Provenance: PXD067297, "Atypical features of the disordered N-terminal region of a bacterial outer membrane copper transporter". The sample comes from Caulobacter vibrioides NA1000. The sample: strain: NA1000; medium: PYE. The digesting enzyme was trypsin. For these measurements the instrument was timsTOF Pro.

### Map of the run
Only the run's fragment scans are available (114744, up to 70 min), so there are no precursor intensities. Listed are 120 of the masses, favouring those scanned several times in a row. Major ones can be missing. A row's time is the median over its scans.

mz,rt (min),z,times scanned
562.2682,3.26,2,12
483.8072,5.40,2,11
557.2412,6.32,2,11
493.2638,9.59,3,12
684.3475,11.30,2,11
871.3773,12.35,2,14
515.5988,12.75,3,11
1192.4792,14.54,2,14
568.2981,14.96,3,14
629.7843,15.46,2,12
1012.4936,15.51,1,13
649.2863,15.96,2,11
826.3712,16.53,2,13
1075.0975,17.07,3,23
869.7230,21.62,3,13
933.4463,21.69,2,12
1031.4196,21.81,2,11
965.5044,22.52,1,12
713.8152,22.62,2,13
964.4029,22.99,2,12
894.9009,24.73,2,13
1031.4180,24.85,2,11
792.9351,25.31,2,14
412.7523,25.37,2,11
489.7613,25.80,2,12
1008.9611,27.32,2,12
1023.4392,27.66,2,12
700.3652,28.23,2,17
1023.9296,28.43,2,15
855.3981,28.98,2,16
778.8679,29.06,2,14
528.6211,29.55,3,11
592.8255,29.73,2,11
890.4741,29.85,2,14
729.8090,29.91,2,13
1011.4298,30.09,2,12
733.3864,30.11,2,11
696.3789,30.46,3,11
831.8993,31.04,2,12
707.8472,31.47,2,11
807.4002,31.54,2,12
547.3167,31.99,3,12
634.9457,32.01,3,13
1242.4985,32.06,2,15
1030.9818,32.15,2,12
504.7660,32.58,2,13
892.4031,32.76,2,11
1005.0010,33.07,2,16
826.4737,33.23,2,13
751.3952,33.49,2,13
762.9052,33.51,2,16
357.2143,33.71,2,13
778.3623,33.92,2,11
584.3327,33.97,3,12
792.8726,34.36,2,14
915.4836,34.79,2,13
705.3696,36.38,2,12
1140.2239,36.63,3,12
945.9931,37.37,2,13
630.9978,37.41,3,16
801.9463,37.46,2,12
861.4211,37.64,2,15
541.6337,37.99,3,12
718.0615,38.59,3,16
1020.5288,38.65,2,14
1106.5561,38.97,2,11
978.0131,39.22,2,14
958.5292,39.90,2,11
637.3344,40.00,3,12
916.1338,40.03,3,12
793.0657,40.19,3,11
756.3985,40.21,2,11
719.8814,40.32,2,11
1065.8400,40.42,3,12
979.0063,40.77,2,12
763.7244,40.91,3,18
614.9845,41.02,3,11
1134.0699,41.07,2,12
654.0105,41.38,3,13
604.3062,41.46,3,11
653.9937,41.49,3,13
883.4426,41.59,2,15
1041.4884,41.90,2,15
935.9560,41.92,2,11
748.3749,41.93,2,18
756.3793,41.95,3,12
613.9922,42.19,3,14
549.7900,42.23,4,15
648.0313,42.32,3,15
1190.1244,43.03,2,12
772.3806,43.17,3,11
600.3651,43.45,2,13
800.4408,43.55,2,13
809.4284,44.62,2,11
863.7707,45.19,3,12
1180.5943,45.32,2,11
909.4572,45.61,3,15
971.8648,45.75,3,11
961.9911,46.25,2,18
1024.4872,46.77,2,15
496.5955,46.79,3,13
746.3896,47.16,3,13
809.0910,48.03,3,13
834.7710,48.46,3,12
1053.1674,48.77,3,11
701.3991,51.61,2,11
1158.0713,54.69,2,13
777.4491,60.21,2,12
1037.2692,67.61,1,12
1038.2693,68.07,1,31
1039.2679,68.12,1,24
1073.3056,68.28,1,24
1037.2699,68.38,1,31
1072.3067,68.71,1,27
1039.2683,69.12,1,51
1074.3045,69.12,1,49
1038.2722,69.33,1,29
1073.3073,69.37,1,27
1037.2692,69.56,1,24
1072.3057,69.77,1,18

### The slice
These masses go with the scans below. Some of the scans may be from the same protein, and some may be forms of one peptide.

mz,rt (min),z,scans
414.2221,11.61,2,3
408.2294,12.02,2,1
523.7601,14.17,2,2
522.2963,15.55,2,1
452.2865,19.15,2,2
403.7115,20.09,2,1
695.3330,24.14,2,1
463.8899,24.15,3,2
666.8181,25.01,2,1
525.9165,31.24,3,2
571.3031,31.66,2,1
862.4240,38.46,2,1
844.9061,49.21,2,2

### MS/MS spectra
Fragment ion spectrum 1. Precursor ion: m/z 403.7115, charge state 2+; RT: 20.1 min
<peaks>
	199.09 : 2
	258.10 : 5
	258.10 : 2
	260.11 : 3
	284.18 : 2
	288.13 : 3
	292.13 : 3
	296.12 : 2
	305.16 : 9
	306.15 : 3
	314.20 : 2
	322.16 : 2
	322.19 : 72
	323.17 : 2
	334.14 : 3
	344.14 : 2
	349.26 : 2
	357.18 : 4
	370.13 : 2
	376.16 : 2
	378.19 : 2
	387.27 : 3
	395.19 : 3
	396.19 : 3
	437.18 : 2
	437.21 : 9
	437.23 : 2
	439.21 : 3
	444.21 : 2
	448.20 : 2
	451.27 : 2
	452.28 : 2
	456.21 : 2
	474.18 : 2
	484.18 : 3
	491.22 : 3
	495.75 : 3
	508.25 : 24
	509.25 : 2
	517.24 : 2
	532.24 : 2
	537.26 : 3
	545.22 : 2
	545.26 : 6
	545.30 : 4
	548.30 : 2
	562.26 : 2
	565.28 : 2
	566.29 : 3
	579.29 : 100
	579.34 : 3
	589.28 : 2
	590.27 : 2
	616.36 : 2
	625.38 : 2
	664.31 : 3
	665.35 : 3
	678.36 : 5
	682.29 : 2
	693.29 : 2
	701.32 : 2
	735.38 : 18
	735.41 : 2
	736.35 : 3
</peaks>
First choice: AGVAADFR (0.99)
Protein: PD-(D/E)xK nuclease protein (CCNA_03008, A0A0H3CAI3)
Labelled peaks: 322.19 [y2]; 437.21 [y3]; 508.25 [y4]; 579.29 [y5]; 678.36 [y6]; 735.38 [y7]; 305.16 [y2-NH3]; 491.22 [y4-NH3]; 562.26 [y5-NH3]; 334.14 [int(ADF)]; 357.18 [int(VAAD)]

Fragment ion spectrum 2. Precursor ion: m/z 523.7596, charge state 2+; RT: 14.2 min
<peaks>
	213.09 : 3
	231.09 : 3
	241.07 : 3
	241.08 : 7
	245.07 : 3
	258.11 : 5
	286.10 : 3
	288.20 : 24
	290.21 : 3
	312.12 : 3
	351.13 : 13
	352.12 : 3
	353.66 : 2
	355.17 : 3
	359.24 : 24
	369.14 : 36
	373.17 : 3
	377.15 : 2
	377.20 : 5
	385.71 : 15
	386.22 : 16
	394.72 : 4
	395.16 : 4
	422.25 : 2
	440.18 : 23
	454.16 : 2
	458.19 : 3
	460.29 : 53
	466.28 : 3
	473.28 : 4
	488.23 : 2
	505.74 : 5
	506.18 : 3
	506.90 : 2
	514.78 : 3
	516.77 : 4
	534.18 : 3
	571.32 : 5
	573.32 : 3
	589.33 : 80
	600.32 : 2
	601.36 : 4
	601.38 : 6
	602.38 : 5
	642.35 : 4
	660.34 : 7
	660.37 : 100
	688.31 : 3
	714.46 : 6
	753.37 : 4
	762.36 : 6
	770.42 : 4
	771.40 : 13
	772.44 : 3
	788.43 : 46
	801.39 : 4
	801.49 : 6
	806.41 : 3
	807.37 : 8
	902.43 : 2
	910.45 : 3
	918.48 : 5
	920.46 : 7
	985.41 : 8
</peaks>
First choice: EEQAETALR (0.99)
Protein: Integral membrane protein (CCNA_00516, A0A0H3C5M9)
Labelled peaks: 288.20 [y2]; 359.24 [y3]; 460.29 [y4]; 589.33 [y5]; 660.37 [y6]; 788.43 [y7]; 394.72 [y7++]; 458.19 [b4]; 571.32 [y5-H2O]; 770.42 [y7-H2O]; 771.40 [y7-NH3]; 385.71 [y7-H2O++]; 241.08 [b2-H2O]; 369.14 [b3-H2O]; 440.18 [b4-H2O]; 258.11 [int(EQ)]; 373.17 [int(AETA)]

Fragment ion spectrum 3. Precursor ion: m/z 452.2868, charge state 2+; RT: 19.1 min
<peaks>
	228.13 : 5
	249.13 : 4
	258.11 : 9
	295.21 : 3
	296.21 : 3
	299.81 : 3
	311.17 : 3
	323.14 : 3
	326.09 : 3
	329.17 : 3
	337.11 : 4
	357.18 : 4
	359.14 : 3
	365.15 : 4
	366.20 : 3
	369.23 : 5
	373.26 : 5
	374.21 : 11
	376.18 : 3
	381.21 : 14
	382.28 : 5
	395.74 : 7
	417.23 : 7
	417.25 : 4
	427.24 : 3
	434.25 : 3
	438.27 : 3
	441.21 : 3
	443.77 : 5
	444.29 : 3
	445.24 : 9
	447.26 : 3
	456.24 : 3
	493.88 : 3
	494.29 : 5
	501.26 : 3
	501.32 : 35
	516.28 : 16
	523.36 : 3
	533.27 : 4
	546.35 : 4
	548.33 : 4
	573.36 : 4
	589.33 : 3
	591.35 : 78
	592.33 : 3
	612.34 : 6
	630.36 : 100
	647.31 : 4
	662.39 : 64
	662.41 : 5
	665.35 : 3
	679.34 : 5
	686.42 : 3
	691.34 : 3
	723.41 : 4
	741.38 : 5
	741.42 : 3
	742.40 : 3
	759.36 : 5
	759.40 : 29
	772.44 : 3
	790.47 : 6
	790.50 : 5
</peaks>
First choice: LKAPLYAK (0.99)
Protein: PD-(D/E)xK nuclease protein (CCNA_03008, A0A0H3CAI3)
Labelled peaks: 381.21 [y3]; 494.29 [y4]; 591.35 [y5]; 662.39 [y6]; 790.47 [y7]; 395.74 [y7++]; 523.36 [b5]; 686.42 [b6]; 295.21 [b3-H2O]; 443.77 [p-NH3++]

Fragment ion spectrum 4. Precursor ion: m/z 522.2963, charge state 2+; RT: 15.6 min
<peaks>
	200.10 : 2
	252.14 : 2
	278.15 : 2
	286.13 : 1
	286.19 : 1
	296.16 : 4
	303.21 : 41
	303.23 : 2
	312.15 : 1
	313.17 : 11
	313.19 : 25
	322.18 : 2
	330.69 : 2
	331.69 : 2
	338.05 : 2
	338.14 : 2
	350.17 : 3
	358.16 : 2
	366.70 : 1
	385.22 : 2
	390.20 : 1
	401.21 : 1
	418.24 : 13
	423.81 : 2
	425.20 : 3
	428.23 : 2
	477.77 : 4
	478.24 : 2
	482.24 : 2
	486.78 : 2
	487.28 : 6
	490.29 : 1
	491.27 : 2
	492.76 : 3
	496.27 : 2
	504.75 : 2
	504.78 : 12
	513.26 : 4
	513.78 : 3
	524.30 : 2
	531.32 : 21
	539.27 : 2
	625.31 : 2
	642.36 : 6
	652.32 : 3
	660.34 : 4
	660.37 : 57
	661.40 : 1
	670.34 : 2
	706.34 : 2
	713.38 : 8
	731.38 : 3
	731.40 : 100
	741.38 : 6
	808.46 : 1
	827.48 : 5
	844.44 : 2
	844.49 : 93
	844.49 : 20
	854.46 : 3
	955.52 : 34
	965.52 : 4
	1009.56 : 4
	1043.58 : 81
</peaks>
First choice: AQLAEIDKR (0.99)
Protein: Integral membrane protein (CCNA_00516, A0A0H3C5M9)
Labelled peaks: 303.21 [y2]; 418.24 [y3]; 531.32 [y4]; 660.37 [y5]; 330.69 [y5++]; 731.40 [y6]; 844.49 [y7]; 486.78 [y8++]; 200.10 [b2]; 313.19 [b3]; 741.38 [b7]; 286.19 [y2-NH3]; 401.21 [y3-NH3]; 642.36 [y5-H2O]; 322.18 [y5-NH3++]; 955.52 [y8-NH3]; 477.77 [y8-H2O++]; 296.16 [b3-NH3]; 713.38 [a7]; 513.78 [p-NH3++]; 1043.58 [p]; 358.16 [int(EID)]

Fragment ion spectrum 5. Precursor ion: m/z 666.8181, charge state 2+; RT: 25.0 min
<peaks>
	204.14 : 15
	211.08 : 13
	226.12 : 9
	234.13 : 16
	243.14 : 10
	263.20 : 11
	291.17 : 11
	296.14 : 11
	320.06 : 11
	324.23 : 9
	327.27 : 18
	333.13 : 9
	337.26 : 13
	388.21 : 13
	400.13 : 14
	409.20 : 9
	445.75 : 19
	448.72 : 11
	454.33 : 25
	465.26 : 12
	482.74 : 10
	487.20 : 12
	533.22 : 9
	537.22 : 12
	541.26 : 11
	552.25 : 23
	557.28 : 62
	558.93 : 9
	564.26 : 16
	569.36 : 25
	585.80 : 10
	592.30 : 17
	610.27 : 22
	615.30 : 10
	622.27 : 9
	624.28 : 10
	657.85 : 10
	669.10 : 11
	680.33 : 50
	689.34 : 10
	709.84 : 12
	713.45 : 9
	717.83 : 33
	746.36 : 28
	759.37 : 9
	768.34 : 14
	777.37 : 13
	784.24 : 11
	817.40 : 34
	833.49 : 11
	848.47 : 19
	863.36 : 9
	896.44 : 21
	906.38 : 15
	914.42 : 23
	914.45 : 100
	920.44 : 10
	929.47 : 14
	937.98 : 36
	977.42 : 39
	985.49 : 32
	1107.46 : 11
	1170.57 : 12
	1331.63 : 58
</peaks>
First choice: LLEAC[+57.0215]GMPQDAK (0.90)
Protein: Glycosyltransferase (CCNA_00792, A0A0H3C4M0)
Labelled peaks: 689.34 [y6]; 746.36 [y7]; 906.38 [y8]; 977.42 [y9]; 610.27 [y11++]; 541.26 [y5-NH3]

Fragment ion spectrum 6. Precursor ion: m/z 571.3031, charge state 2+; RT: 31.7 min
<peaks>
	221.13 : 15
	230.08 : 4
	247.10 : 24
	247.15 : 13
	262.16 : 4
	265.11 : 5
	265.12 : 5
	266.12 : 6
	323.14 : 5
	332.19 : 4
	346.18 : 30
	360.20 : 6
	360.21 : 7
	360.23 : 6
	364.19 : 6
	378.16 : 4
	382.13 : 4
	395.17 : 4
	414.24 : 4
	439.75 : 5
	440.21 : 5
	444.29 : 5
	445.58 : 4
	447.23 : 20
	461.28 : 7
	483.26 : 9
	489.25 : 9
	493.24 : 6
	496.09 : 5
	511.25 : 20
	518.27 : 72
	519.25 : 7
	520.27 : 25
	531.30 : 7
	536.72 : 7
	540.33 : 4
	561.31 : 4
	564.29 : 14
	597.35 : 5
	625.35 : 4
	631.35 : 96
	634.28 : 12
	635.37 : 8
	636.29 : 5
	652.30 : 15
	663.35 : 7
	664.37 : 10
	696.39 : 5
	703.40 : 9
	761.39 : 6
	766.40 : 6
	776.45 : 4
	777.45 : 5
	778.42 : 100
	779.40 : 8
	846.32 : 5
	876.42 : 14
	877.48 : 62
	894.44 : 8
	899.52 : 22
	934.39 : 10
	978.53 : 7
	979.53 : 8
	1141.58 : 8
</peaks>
First choice: YTVFLASQGR (0.99)
Protein: Integral membrane protein (CCNA_00516, A0A0H3C5M9)
Labelled peaks: 360.20 [y3]; 447.23 [y4]; 518.27 [y5]; 631.35 [y6]; 778.42 [y7]; 877.48 [y8]; 978.53 [y9]; 265.12 [b2]; 364.19 [b3]; 511.25 [b4]; 761.39 [y7-NH3]; 247.10 [b2-H2O]; 346.18 [b3-H2O]; 493.24 [b4-H2O]; 483.26 [a4]; 332.19 [int(FLA)]; 360.23 [int(VFL)]; 979.53 [y9 isotope]

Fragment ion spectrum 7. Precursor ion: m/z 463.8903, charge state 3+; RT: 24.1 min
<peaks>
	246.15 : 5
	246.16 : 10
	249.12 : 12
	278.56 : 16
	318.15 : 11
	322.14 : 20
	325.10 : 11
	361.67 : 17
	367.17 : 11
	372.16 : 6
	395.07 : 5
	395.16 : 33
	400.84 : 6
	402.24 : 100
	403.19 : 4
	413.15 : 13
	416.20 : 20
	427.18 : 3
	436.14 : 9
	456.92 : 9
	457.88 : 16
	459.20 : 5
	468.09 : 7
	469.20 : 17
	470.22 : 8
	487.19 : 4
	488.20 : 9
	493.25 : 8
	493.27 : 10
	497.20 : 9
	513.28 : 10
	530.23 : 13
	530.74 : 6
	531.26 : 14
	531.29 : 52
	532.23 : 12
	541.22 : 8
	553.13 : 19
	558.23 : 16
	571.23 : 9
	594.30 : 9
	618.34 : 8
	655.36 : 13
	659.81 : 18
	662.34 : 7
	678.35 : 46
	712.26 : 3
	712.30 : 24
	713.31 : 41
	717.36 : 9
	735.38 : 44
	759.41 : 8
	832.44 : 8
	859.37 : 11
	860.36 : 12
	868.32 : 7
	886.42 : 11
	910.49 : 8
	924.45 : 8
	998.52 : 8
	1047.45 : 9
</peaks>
First choice: AADHYPGFEGVAR (0.99)
Protein: Integral membrane protein (CCNA_00516, A0A0H3C5M9)
Labelled peaks: 246.16 [y2]; 402.24 [y4]; 531.29 [y5]; 678.35 [y6]; 735.38 [y7]; 832.44 [y8]; 659.81 [y12++]; 395.16 [b4]; 558.23 [b5]; 712.30 [b7]; 859.37 [b8]; 513.28 [y5-H2O]; 717.36 [y7-H2O]; 367.17 [a4]; 530.23 [a5]; 457.88 [p-H2O+++]; 318.15 [int(YPG)]; 487.19 [int(ADHY)]

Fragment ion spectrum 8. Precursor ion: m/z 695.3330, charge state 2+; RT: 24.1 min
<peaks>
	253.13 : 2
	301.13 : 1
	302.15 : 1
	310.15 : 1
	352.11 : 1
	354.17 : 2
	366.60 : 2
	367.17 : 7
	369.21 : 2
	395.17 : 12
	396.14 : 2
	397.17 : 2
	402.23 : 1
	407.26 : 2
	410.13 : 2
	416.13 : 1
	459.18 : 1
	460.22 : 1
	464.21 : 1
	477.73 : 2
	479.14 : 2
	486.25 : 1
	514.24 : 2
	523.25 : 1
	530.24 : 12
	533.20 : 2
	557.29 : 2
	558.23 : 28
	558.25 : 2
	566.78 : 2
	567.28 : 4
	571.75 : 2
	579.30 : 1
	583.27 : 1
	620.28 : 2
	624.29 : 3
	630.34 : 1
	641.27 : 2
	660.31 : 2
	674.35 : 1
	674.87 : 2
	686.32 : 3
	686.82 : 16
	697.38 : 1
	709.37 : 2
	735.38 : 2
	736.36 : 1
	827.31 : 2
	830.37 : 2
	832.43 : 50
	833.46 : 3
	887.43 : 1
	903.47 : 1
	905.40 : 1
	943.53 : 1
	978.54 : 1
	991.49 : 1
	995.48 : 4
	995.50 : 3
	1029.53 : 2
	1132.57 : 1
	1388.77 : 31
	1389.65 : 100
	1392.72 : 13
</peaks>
Same neutral mass as scan 7, at another charge and at about the same time. Shared peaks include that scan's b4, b5, y7 and y8.
First choice: AADHYPGFEGVAR (0.55); alternatively anything else (0.45)
Protein: Integral membrane protein (CCNA_00516, A0A0H3C5M9), if the peptide is right
Labelled peaks: 735.38 [y7]; 832.43 [y8]; 995.50 [y9]; 1132.57 [y10]; 566.78 [y10++]; 624.29 [y11++]; 395.17 [b4]; 558.23 [b5]; 367.17 [a4]; 530.24 [a5]; 686.32 [p-H2O++]; 686.82 [p-NH3++]; 1389.65 [p]; 302.15 [int(PGF)]

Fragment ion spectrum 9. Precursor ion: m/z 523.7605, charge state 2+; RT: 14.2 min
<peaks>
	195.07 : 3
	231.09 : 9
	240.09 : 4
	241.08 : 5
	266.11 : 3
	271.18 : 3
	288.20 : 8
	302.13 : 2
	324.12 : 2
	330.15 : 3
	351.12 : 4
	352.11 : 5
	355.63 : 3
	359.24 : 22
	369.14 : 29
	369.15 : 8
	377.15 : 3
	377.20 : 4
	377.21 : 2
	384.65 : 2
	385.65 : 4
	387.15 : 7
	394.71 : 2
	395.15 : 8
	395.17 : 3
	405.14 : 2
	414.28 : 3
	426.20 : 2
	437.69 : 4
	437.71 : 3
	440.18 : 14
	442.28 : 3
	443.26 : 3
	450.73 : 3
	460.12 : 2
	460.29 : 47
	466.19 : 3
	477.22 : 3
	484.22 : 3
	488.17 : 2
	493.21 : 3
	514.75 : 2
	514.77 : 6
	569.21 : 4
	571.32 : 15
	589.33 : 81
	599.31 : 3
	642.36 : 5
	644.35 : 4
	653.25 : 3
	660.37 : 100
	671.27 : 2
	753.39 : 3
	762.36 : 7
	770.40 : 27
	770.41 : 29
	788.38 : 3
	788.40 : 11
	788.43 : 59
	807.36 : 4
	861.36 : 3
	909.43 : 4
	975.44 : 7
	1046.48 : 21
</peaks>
Same precursor as scan 2 and at about the same time. The peaks in common include scan 2's y2, y3, y4, y5, y6, y7 and y7++.
First choice: EEQAETALR (0.99)
Protein: Integral membrane protein (CCNA_00516, A0A0H3C5M9)
Labelled peaks: 288.20 [y2]; 359.24 [y3]; 460.29 [y4]; 589.33 [y5]; 660.37 [y6]; 788.43 [y7]; 394.71 [y7++]; 387.15 [b3]; 271.18 [y2-NH3]; 442.28 [y4-H2O]; 443.26 [y4-NH3]; 571.32 [y5-H2O]; 642.36 [y6-H2O]; 770.41 [y7-H2O]; 450.73 [y8-NH3++]; 241.08 [b2-H2O]; 369.14 [b3-H2O]; 440.18 [b4-H2O]; 569.21 [b5-H2O]; 514.75 [p-H2O++]; 302.13 [int(AET)]

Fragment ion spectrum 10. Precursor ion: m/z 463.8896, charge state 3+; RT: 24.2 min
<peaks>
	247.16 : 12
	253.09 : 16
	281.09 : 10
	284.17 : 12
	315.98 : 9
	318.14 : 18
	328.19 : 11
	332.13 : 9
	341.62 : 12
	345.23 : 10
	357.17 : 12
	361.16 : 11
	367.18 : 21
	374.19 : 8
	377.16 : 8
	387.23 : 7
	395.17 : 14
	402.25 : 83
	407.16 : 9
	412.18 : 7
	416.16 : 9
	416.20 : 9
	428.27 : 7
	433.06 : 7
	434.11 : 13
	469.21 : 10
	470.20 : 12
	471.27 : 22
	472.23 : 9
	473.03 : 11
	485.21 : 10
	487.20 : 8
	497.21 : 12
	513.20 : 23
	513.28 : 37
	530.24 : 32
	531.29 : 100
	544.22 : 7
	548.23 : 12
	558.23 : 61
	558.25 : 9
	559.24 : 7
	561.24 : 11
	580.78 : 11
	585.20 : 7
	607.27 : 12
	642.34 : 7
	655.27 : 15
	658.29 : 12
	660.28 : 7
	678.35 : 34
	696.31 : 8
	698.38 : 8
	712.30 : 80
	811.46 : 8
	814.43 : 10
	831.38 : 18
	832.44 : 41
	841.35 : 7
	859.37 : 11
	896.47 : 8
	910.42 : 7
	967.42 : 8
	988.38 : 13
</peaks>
The same precursor as scan 7 and at about the same time. Shared peaks include that scan's b4, b5, b7, b8, y4, y5, y6 and y8.
First choice: AADHYPGFEGVAR (0.99)
Protein: Integral membrane protein (CCNA_00516, A0A0H3C5M9)
Labelled peaks: 345.23 [y3]; 402.25 [y4]; 531.29 [y5]; 678.35 [y6]; 832.44 [y8]; 395.17 [b4]; 558.23 [b5]; 655.27 [b6]; 712.30 [b7]; 859.37 [b8]; 328.19 [y3-NH3]; 513.28 [y5-H2O]; 814.43 [y8-H2O]; 377.16 [b4-H2O]; 841.35 [b8-H2O]; 530.24 [a5]; 831.38 [a8]; 253.09 [int(DH)]; 357.17 [int(EGVA)]

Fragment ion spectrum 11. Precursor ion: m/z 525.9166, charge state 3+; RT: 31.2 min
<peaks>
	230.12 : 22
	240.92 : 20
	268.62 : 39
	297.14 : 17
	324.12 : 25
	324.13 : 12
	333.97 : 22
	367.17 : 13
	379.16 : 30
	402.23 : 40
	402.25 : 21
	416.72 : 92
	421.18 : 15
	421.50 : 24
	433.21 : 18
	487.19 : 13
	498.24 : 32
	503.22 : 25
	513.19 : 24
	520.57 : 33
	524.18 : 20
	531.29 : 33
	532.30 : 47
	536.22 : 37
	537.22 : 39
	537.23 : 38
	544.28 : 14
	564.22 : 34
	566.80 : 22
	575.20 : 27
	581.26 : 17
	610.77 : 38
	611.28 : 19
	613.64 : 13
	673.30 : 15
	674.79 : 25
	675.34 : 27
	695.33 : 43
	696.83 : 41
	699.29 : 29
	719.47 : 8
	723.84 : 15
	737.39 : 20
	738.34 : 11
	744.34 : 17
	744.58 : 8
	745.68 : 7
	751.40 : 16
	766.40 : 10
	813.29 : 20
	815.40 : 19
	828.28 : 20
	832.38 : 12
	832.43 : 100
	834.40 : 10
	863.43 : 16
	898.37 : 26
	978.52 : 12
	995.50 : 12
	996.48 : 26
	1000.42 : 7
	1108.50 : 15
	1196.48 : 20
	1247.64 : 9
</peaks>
Compared with scan 7, this peptide measures about 186.08 Da heavier. Recurring here: that scan's y4, y5 and y8. Moved by the same mass: that scan's b7 to 898.37 (b8 here).
First choice: WAADHYPGFEGVAR (0.99)
Protein: Integral membrane protein (CCNA_00516, A0A0H3C5M9)
Labelled peaks: 402.25 [y4]; 531.29 [y5]; 832.43 [y8]; 416.72 [y8++]; 995.50 [y9]; 498.24 [y9++]; 695.33 [y13++]; 421.18 [b7++]; 898.37 [b8]; 815.40 [y8-NH3]; 324.13 [int(ADH)]; 433.21 [int(FEGV)]; 487.19 [int(ADHY)]

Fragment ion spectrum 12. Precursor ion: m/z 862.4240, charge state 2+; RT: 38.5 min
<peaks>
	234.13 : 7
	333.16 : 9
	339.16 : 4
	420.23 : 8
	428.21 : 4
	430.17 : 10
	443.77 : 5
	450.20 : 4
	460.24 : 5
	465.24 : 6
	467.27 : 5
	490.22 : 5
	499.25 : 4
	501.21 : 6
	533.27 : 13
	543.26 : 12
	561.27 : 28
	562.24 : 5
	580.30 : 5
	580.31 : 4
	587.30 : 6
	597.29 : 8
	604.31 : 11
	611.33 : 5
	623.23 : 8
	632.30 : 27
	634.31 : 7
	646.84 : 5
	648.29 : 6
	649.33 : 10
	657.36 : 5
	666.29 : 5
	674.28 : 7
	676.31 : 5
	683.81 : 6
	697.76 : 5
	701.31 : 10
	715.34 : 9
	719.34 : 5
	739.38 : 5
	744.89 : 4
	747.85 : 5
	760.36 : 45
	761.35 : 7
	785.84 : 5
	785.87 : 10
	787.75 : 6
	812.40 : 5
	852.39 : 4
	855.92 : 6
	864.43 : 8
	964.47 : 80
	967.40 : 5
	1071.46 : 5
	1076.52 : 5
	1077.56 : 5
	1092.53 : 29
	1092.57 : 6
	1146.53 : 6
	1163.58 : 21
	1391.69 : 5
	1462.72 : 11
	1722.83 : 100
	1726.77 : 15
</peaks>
First choice: GGFADLAQPESAEIYR (0.90)
Protein: Glycosyltransferase (CCNA_00792, A0A0H3C4M0)
Labelled peaks: 580.31 [y4]; 964.47 [y8]; 1092.53 [y9]; 1163.58 [y10]; 1391.69 [y12]; 1462.72 [y13]; 333.16 [b4]; 561.27 [b6]; 632.30 [b7]; 760.36 [b8]; 634.31 [y5-NH3]; 1146.53 [y10-NH3]; 430.17 [b5-H2O]; 543.26 [b6-H2O]; 234.13 [a3]; 533.27 [a6]

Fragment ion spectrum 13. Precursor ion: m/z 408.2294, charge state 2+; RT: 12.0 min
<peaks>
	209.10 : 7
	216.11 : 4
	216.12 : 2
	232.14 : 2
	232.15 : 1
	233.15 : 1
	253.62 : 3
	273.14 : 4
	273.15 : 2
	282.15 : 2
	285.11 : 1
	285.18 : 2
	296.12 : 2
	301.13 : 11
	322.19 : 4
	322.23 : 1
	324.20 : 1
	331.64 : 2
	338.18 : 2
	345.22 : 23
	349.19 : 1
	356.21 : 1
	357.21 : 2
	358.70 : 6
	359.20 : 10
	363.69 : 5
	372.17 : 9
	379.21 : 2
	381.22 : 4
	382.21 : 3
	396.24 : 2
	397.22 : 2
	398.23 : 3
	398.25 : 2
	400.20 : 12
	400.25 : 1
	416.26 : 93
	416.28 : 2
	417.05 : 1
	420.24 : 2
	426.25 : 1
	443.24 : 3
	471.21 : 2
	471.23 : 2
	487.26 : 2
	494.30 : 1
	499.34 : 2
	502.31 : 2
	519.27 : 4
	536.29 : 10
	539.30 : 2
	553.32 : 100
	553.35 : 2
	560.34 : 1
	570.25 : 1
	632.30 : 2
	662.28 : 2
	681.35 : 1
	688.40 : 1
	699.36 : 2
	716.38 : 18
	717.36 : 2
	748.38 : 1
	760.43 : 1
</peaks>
First choice: VYHALGR (0.99)
Protein: Integral membrane protein (CCNA_00516, A0A0H3C5M9)
Labelled peaks: 232.14 [y2]; 345.22 [y3]; 416.26 [y4]; 553.32 [y5]; 716.38 [y6]; 358.70 [y6++]; 400.20 [b3]; 471.23 [b4]; 536.29 [y5-NH3]; 699.36 [y6-NH3]; 443.24 [a4]; 209.10 [int(HA)]; 322.19 [int(HAL)]; 372.17 [int(YHA)]

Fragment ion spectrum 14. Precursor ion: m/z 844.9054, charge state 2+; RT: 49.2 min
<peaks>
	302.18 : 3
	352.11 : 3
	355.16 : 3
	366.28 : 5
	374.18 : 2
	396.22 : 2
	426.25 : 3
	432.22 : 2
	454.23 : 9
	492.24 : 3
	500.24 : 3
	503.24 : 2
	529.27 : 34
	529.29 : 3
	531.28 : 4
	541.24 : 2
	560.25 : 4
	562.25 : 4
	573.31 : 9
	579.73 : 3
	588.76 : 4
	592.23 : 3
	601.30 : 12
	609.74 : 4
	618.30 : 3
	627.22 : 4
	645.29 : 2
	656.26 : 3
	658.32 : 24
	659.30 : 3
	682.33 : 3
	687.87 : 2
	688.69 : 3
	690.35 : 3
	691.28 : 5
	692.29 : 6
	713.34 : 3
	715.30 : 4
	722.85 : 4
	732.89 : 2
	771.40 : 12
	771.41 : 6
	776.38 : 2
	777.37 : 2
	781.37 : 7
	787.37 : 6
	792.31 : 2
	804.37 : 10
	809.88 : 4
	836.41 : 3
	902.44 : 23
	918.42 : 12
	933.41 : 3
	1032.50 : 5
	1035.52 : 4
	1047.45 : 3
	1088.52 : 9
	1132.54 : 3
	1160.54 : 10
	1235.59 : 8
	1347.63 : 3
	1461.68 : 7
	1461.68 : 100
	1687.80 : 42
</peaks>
First choice: AGVPEFWMIEPEQR (0.99)
Protein: PD-(D/E)xK nuclease protein (CCNA_03008, A0A0H3CAI3)
Labelled peaks: 432.22 [y3]; 529.27 [y4]; 658.32 [y5]; 771.40 [y6]; 902.44 [y7]; 1088.52 [y8]; 1235.59 [y9]; 618.30 [y9++]; 1461.68 [y11]; 454.23 [b5]; 601.30 [b6]; 787.37 [b7]; 918.42 [b8]; 1160.54 [b10]; 355.16 [int(PEQ)]; 374.18 [int(MIE)]; 560.25 [int(PEFW)]; 691.28 [int(PEFWM)]; 804.37 [int(PEFWMI)]

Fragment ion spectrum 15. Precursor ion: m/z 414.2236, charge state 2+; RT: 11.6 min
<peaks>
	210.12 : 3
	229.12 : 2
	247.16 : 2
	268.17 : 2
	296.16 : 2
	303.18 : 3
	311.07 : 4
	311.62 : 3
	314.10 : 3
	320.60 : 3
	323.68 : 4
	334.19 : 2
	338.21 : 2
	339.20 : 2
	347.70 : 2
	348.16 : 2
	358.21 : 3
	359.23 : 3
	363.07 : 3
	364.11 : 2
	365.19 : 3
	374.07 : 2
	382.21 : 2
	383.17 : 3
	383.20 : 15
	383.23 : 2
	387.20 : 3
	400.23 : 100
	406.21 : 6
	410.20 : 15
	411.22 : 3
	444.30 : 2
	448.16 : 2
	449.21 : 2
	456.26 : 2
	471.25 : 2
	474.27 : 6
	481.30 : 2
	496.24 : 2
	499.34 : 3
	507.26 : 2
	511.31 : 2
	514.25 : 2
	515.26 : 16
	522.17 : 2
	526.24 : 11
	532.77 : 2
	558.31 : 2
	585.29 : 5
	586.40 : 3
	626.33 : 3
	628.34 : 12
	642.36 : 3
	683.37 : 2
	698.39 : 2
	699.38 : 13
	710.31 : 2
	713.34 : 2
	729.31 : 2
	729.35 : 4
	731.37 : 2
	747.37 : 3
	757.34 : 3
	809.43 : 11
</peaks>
First choice: QALDPQR (0.99)
Protein: Integral membrane protein (CCNA_00516, A0A0H3C5M9)
Labelled peaks: 303.18 [y2]; 400.23 [y3]; 515.26 [y4]; 628.34 [y5]; 699.38 [y6]; 383.20 [y3-NH3]; 410.20 [b4-H2O]; 507.26 [b5-H2O]; 229.12 [int(LD)]

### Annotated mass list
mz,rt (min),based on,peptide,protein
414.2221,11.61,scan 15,QALDPQR,Integral membrane protein (A0A0H3C5M9)
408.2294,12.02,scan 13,VYHALGR,Integral membrane protein (A0A0H3C5M9)
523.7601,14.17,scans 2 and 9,EEQAETALR,Integral membrane protein (A0A0H3C5M9)
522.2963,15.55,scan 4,AQLAEIDKR,Integral membrane protein (A0A0H3C5M9)
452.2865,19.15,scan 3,LKAPLYAK,PD-(D/E)xK nuclease protein (A0A0H3CAI3)
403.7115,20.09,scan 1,AGVAADFR,PD-(D/E)xK nuclease protein (A0A0H3CAI3)
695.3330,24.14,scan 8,AADHYPGFEGVAR (uncertain),"Integral membrane protein (A0A0H3C5M9), if the peptide is right"
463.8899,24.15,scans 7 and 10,AADHYPGFEGVAR,Integral membrane protein (A0A0H3C5M9)
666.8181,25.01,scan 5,LLEAC[+57.0215]GMPQDAK,Glycosyltransferase (A0A0H3C4M0)
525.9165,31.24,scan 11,WAADHYPGFEGVAR,Integral membrane protein (A0A0H3C5M9)
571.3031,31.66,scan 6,YTVFLASQGR,Integral membrane protein (A0A0H3C5M9)
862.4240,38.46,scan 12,GGFADLAQPESAEIYR,Glycosyltransferase (A0A0H3C4M0)
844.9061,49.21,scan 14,AGVPEFWMIEPEQR,PD-(D/E)xK nuclease protein (A0A0H3CAI3)

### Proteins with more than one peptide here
- Scans 1, 3 and 14: 3 peptides of PD-(D/E)xK nuclease protein (CCNA_03008, A0A0H3CAI3). These scans cover residues 74-81 and 134-155 of its 197 residues.
- Scans 2, 4, 6, 7, 9, 10, 11, 13 and 15: 7 peptides of Integral membrane protein (CCNA_00516, A0A0H3C5M9). These scans cover residues 71-77, 172-211 and 217-225 of its 249 residues. Scan 8 may belong here too.
- Scans 5 and 12: 2 peptides of Glycosyltransferase (CCNA_00792, A0A0H3C4M0). These scans cover residues 201-212 and 317-332 of its 394 residues.